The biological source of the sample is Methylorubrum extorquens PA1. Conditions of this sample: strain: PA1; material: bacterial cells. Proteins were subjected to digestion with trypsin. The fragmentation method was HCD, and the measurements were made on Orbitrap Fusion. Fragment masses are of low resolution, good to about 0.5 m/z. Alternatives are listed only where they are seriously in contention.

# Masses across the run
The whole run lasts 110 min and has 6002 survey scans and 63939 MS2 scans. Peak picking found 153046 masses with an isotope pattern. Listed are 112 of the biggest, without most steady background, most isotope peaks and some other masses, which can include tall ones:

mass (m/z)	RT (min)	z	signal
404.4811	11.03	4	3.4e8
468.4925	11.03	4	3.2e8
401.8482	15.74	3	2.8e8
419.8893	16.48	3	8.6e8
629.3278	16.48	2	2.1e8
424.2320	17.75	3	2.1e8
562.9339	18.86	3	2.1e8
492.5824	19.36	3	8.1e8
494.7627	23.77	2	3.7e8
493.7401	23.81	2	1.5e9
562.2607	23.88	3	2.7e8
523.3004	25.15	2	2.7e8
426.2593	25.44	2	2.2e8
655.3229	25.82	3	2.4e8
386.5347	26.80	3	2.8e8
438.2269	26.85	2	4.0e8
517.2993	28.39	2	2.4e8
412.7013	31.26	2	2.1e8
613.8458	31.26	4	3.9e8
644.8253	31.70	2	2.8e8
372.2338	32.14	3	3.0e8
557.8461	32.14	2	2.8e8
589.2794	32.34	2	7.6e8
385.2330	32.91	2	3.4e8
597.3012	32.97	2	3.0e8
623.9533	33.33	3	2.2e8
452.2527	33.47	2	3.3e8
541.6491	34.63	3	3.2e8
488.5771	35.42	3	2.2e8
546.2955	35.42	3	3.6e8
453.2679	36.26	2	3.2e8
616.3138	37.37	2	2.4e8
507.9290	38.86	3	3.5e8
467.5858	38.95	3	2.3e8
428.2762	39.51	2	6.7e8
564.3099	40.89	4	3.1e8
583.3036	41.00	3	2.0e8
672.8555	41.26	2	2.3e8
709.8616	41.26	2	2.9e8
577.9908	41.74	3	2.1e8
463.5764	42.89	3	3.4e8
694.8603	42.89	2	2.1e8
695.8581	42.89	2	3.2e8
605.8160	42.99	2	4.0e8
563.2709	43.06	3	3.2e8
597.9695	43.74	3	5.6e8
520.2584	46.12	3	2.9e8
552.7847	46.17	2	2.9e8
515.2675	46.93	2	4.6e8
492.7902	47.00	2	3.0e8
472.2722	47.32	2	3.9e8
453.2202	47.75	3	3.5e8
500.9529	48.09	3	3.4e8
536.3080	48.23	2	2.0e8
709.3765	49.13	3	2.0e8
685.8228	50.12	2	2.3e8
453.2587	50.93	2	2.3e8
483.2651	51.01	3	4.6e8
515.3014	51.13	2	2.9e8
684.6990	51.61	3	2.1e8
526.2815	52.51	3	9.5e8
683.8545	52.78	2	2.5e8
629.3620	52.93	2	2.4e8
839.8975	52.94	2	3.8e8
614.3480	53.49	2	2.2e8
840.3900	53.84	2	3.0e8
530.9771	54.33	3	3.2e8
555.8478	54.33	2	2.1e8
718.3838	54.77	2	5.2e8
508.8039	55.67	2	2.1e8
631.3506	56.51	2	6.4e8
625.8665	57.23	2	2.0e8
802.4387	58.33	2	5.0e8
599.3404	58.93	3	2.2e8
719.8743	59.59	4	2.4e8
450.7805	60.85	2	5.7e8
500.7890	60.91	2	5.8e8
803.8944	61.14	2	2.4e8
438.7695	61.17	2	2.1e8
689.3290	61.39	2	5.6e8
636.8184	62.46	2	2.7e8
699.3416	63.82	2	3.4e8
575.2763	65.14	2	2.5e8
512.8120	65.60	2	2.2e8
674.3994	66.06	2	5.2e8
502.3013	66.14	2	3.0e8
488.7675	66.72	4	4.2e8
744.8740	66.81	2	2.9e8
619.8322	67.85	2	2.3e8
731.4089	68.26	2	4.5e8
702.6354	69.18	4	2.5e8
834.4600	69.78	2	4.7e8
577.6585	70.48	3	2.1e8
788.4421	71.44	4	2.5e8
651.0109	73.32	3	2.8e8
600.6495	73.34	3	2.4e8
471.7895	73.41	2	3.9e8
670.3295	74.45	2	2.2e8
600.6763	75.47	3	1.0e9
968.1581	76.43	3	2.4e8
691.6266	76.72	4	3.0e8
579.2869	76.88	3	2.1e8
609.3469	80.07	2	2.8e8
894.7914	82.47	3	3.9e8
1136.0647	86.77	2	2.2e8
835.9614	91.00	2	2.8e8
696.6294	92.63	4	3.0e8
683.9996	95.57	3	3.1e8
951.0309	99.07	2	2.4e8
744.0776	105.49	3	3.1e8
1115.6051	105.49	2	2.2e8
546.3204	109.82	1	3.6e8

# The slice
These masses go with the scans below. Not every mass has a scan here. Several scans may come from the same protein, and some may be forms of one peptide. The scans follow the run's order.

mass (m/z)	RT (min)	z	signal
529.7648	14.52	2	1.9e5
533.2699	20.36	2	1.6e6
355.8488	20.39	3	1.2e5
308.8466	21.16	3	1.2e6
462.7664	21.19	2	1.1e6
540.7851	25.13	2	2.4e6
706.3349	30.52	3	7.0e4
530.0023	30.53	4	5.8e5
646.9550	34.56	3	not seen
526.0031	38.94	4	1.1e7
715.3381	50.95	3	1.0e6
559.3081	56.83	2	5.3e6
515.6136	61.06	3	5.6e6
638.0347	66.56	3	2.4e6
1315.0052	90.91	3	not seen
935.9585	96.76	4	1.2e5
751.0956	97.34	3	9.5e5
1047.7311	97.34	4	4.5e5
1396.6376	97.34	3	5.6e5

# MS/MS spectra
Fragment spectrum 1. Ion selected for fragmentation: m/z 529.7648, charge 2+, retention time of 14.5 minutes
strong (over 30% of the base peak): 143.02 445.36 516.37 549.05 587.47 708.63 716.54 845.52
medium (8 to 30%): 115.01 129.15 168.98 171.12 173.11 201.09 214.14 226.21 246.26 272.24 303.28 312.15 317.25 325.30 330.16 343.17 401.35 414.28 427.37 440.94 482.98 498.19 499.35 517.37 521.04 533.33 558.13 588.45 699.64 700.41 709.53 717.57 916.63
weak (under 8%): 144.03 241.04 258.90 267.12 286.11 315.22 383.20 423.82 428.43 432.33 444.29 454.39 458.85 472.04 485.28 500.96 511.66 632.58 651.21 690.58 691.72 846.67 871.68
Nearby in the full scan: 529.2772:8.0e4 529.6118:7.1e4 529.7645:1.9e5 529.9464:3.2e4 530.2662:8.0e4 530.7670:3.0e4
Candidate: AAAEEAAQARA
Est. probability: 99%
Fragment matches: 143.02 b2; 587.47 y6; 716.54 y7; 516.37 y5; 445.36 y4; 845.52 y8; 214.14 b3; 317.25 y3; 916.63 y9; 717.57 y7 13C; 517.37 y5 13C; 343.17 b4; 521.04 precursor-18^2; 427.37 y4-18; 588.45 y6 13C; 246.26 y2; 325.30 b4-18; 258.90 y5^2; 846.67 y8 13C; 315.22 a4; 444.29 a5; 458.85 y9^2; 454.39 b5-18

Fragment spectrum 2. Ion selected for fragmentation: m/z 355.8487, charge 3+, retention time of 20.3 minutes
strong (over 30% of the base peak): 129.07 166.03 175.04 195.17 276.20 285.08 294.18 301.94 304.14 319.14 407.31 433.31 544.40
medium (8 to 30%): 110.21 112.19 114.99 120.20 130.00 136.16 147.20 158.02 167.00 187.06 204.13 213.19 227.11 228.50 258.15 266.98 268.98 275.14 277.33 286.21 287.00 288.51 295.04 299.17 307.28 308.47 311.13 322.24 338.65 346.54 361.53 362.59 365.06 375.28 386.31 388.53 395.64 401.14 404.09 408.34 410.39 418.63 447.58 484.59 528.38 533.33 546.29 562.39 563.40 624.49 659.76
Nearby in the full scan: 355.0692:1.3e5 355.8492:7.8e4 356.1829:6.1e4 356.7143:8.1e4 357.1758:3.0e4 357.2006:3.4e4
Candidate: HGVLPEEER
Est. probability: 99%
Fragment matches: 294.18 b3; 407.31 b4; 276.20 b3-18; 304.14 y2; 195.17 b2; 175.04 y1; 433.31 y3; 562.39 y4; 204.13 b4^2; 408.34 b4 13C

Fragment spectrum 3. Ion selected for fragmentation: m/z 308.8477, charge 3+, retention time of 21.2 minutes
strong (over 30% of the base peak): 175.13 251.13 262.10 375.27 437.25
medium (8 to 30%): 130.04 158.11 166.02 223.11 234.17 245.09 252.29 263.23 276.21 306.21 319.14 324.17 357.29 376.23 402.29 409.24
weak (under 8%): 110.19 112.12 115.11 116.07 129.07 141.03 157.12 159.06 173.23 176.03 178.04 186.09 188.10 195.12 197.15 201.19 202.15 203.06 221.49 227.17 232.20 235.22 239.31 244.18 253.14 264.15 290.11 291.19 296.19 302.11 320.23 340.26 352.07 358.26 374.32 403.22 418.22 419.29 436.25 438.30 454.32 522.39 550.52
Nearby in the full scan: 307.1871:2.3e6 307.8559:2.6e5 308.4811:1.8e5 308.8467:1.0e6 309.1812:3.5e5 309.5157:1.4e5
Candidate: LHGEILSR
Est. probability: 99%
Fragment matches: 262.10 y2; 251.13 b2; 375.27 y3; 175.13 y1; 437.25 b4; 158.11 y1-17; 245.09 y2-17 or y4^2; 376.23 y3 13C; 223.11 a2; 357.29 y3-18; 438.30 b4 13C

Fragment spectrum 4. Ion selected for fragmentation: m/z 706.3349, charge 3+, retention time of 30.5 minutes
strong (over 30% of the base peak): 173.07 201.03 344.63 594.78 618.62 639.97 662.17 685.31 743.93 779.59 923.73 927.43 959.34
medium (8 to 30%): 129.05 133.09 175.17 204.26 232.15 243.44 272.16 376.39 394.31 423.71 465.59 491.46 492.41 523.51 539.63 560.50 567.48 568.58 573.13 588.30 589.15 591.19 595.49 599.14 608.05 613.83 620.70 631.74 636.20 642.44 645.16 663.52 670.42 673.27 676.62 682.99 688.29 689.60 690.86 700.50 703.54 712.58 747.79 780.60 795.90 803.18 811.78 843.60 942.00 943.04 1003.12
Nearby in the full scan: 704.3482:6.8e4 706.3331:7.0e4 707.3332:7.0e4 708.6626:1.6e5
Candidate: AEAC[+57.0215]QAM[+15.9949]GSDRLHGEILSR
Est. probability: 90%
Fragment matches: 959.34 y17^2; 779.59 y14^2; 639.97 y17^3; 923.73 y16^2; 743.93 y13^2; 173.07 a2; 201.03 b2; 843.60 y15^2; 175.17 y1; 560.50 b5; 682.99 y18^3; 670.42 y12^2; 700.50 precursor-18^3; 272.16 b3

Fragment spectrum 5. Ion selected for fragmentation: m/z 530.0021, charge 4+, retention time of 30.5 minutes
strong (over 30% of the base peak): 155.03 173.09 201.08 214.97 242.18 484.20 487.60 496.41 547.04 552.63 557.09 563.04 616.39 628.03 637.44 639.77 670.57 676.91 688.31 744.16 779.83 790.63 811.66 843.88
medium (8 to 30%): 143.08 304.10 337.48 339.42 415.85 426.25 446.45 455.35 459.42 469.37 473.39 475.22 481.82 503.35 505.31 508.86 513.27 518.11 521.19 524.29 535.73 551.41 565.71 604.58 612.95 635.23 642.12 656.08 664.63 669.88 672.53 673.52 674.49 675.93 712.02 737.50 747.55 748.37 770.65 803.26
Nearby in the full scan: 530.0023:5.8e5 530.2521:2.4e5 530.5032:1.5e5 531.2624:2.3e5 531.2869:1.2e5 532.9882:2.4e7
Same neutral mass as scan 4, in a different charge state and at about the same time. Shared peaks include scan 4's b2, y12^2, y13^2, y14^2, y15^2 and y17^3.
Candidate: AEAC[+57.0215]QAM[+15.9949]GSDRLHGEILSR
Est. probability: 98%
Fragment matches: 173.09 a2; 670.57 y12^2; 639.77 y17^3; 744.16 y13^2; 779.83 y14^2; 201.08 b2; 843.88 y15^2; 811.66 y7; 496.41 y13^3; 642.12 y11^2

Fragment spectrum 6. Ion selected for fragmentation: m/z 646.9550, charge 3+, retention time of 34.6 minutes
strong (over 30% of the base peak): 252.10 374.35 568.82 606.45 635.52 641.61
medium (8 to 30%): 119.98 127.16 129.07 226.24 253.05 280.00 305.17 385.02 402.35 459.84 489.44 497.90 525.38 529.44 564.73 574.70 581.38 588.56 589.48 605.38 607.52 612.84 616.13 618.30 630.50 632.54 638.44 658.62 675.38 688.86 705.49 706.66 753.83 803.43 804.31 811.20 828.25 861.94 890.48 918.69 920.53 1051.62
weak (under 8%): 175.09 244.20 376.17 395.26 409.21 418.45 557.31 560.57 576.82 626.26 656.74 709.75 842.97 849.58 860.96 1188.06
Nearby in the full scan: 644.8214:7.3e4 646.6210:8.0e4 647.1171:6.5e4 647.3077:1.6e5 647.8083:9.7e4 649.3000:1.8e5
Candidate: unidentified

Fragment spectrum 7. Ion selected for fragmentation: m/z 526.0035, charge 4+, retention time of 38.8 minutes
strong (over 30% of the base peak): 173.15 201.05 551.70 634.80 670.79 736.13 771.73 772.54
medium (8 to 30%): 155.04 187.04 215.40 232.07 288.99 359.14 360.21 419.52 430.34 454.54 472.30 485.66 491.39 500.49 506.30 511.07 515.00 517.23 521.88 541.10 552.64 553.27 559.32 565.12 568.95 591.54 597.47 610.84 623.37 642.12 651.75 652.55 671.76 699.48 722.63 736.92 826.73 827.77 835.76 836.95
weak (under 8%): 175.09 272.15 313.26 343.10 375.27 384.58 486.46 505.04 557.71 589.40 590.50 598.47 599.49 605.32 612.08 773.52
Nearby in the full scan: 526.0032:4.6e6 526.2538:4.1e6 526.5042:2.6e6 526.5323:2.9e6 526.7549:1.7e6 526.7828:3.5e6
Compared with scan 5, the neutral mass is about 15.99 Da lighter. Recurring here: that scan's b2, y11^2 and y12^2. Shifted by that mass, divided by the ion's charge: that scan's y13^2 to 736.13, y14^2 to 771.73, y15^2 to 835.76, y17^3 to 634.80.
Candidate: AEAC[+57.0215]QAMGSDRLHGEILSR
Est. probability: 99%
Fragment matches: 670.79 y12^2; 736.13 y13^2; 173.15 a2; 771.73 y14^2; 634.80 y17^3; 201.05 b2; 610.84 y16^3; 541.10 y9^2; 835.76 y15^2; 642.12 y11^2; 272.15 b3; 599.49 y5-18; 375.27 y3; 175.09 y1

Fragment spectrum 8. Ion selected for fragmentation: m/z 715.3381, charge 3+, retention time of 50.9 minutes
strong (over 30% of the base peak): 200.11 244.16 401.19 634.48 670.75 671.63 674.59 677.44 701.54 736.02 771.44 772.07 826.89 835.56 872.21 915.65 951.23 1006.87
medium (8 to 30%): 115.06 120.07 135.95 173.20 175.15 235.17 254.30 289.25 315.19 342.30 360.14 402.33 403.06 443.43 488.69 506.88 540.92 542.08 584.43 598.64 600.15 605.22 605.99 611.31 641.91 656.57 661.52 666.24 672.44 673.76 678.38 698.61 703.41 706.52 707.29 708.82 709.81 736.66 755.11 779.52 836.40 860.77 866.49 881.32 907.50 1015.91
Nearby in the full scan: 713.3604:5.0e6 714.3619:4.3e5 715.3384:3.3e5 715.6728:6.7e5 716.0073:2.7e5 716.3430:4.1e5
Against scan 7, the neutral mass is about 43.01 Da heavier. The peaks in common include scan 7's y1, y9^2, y11^2, y12^2, y14^2, y15^2 and y17^3. Moved by the same mass: scan 7's b2 to 244.16, b3 to 315.19.
Candidate: [+43.0058]-AEAC[+57.0215]QAMGSDRLHGEILSR
Est. probability: 80%
Fragment matches: 951.23 y17^2; 915.65 y16^2; 670.75 y12^2; 736.02 b13^2 or y13^2; 835.56 y15^2; 244.16 b2; 771.44 y14^2; 634.48 y17^3; 677.44 y18^3; 674.59 y6; 315.19 b3; 175.15 y1; 641.91 y11^2; 661.52 y12-18^2; 598.64 y10^2; 540.92 y9^2; 115.06 b1

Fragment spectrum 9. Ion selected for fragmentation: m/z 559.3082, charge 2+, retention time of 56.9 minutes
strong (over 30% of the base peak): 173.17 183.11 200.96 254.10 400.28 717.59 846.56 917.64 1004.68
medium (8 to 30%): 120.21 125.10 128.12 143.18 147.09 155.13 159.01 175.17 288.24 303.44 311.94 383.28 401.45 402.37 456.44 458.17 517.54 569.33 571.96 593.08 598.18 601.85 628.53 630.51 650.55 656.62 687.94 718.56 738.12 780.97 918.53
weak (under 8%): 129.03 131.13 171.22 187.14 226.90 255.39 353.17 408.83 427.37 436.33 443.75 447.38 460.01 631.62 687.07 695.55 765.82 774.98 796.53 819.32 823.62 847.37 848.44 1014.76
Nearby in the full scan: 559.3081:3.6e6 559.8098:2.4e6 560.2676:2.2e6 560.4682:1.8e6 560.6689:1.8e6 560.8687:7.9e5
Candidate: LSAESLDAALK
Est. probability: 99%
Fragment matches: 717.59 y7; 917.64 y9; 173.17 a2; 1004.68 y10; 846.56 y8; 630.51 y6; 918.53 y9 13C; 383.28 b4-18; 517.54 y5; 718.56 y7 13C; 402.37 y4; 631.62 y6 13C; 847.37 y8 13C

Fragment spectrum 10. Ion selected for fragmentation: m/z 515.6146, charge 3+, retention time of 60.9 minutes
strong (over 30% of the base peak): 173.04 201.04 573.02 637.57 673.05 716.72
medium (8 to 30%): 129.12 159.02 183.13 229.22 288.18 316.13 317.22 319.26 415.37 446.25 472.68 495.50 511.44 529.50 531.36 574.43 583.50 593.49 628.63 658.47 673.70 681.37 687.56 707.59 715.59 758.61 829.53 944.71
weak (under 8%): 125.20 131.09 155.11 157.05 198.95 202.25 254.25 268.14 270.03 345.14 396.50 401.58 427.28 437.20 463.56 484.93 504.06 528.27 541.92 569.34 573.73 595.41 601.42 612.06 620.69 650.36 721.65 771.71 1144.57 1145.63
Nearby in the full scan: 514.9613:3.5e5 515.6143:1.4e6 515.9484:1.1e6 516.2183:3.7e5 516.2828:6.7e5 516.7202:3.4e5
Relative to scan 9, this peptide measures about 427.22 Da heavier. Shifted by that mass: that scan's y4 to 829.53 (y8 here), y5 to 944.71 (y9 here), y7 to 1144.57 (y11 here).
Candidate: LSAESLDAALKEARA
Est. probability: 99%
Fragment matches: 716.72 y14^2; 673.05 y13^2; 573.02 y11^2; 637.57 y12^2; 201.04 b2; 173.04 a2; 687.56 y6; 758.61 y7; 415.37 y8^2; 317.22 y3; 707.59 y14-18^2; 574.43 y5; 829.53 y8; 944.71 y9; 183.13 b2-18; 529.50 y10^2; 446.25 y4; 583.50 b6-18; 628.63 y12-18^2; 229.22 y2-17; 601.42 b6; 1144.57 y11; 254.25 b3-18; 650.36 b13^2; 1145.63 y11 13C

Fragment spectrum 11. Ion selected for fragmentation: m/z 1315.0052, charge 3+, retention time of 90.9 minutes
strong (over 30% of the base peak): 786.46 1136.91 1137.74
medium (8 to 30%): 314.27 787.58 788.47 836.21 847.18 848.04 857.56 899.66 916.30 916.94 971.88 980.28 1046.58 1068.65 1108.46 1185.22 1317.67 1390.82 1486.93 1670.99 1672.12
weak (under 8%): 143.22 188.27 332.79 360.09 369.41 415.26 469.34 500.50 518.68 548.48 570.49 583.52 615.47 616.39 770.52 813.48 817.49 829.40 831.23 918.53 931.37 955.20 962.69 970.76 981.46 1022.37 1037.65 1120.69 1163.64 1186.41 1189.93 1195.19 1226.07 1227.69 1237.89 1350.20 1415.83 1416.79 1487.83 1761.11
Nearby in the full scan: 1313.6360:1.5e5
Candidate: no confident match

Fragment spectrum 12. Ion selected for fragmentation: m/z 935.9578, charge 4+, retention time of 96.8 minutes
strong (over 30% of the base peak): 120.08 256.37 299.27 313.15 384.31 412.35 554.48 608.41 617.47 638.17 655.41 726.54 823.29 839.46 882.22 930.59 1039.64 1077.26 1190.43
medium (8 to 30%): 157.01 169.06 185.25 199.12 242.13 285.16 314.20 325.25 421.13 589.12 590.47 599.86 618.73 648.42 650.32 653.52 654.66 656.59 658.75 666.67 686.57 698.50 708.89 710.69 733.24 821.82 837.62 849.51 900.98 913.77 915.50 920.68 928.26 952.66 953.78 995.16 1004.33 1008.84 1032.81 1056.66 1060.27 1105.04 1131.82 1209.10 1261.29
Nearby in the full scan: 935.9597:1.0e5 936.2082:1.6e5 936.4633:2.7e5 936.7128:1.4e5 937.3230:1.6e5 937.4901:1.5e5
Candidate: none found

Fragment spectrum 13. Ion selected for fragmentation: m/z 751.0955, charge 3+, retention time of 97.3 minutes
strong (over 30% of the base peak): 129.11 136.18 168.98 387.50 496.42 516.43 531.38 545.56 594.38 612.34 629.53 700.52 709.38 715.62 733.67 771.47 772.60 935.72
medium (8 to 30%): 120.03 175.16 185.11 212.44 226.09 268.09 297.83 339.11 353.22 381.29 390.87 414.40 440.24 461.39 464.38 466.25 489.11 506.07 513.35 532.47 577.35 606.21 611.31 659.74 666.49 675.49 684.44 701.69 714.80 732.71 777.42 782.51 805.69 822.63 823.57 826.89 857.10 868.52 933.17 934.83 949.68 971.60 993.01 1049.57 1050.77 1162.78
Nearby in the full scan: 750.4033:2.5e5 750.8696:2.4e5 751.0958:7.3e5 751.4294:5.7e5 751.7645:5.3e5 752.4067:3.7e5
Candidate: IDKPSAPIPAVLDYAAIEIVR
Est. probability: 99%
Fragment matches: 700.52 y6; 516.43 y4; 715.62 y13^2; 771.47 y7; 545.56 b11^2; 612.34 b6; 629.53 y5; 136.18 imm(Y); 387.50 y3; 594.38 b6-18; 709.38 b7; 934.83 y8; 822.63 b8; 175.16 y1; 701.69 y6 13C; 659.74 b13^2; 1162.78 y10; 675.49 y19^3; 933.17 b18^2; 1049.57 y9; 513.35 a5; 868.52 b17^2; 823.57 b8 13C

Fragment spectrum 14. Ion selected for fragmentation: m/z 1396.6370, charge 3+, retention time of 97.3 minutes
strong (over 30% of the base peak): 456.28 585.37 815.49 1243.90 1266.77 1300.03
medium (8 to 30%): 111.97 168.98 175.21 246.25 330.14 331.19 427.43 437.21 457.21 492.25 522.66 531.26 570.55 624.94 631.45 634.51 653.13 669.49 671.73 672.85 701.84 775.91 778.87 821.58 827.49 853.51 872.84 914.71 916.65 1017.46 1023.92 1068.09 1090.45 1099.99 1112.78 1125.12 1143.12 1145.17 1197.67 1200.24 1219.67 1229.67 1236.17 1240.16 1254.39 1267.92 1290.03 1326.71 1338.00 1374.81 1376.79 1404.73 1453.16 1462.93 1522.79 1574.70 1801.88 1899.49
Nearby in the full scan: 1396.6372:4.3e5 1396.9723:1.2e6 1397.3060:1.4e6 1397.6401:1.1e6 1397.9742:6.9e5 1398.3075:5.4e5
Candidate: MGC[+57.0215]DWHGTSADGVTVEPVYC[+57.0215]LGLC[+57.0215]ANAPAALVDDEPLAR
Est. probability: 90%
Fragment matches: 1266.77 y12; 456.28 y4; 585.37 y5; 815.49 y7; 1338.00 y13; 914.71 y8; 1267.92 y12 13C; 669.49 y13^2; 331.19 b3-18; 457.21 y4 13C; 1574.70 b15; 175.21 y1; 246.25 y2; 1374.81 b13; 1522.79 y15; 1145.17 y21^2

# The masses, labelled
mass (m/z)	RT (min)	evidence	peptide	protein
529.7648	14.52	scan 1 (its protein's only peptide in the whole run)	AAAEEAAQARA	Cobalt transporter (A0A1S1P0A1) (rests on one peptide)
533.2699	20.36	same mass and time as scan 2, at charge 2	HGVLPEEER	folB
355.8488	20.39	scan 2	HGVLPEEER	folB
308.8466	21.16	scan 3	LHGEILSR	fdh2C
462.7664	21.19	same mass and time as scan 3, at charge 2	LHGEILSR	fdh2C
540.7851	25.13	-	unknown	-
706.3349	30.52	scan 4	AEAC[+57.0215]QAM[+15.9949]GSDRLHGEILSR	fdh2C
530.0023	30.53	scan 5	AEAC[+57.0215]QAM[+15.9949]GSDRLHGEILSR	fdh2C
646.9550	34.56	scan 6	unknown	-
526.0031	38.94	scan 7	AEAC[+57.0215]QAMGSDRLHGEILSR	fdh2C
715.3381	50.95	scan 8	[+43.0058]-AEAC[+57.0215]QAMGSDRLHGEILSR (uncertain)	fdh2C, if the peptide is right
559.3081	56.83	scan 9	LSAESLDAALK	fdh2C
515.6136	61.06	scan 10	LSAESLDAALKEARA	fdh2C
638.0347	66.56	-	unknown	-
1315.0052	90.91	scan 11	unknown	-
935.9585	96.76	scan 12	unknown	-
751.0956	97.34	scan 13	IDKPSAPIPAVLDYAAIEIVR	folB
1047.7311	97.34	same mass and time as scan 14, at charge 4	MGC[+57.0215]DWHGTSADGVTVEPVYC[+57.0215]LGLC[+57.0215]ANAPAALVDDEPLAR	fdh2C
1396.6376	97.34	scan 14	MGC[+57.0215]DWHGTSADGVTVEPVYC[+57.0215]LGLC[+57.0215]ANAPAALVDDEPLAR	fdh2C

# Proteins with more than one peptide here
- Scans 2 and 13: 2 peptides of 7,8-dihydroneopterin aldolase (folB, A0A2N9ATU1, Methylorubrum extorquens). These scans cover residues 20-28 and 102-122 of its 134 residues.
- Scans 3, 4, 5, 7, 9, 10 and 14: 5 peptides of Formate dehydrogenase subunit gamma (fdh2C, Q84FW3, Methylorubrum extorquens). These scans cover residues 85-157 of its 157 residues. Scan 8 may belong here too.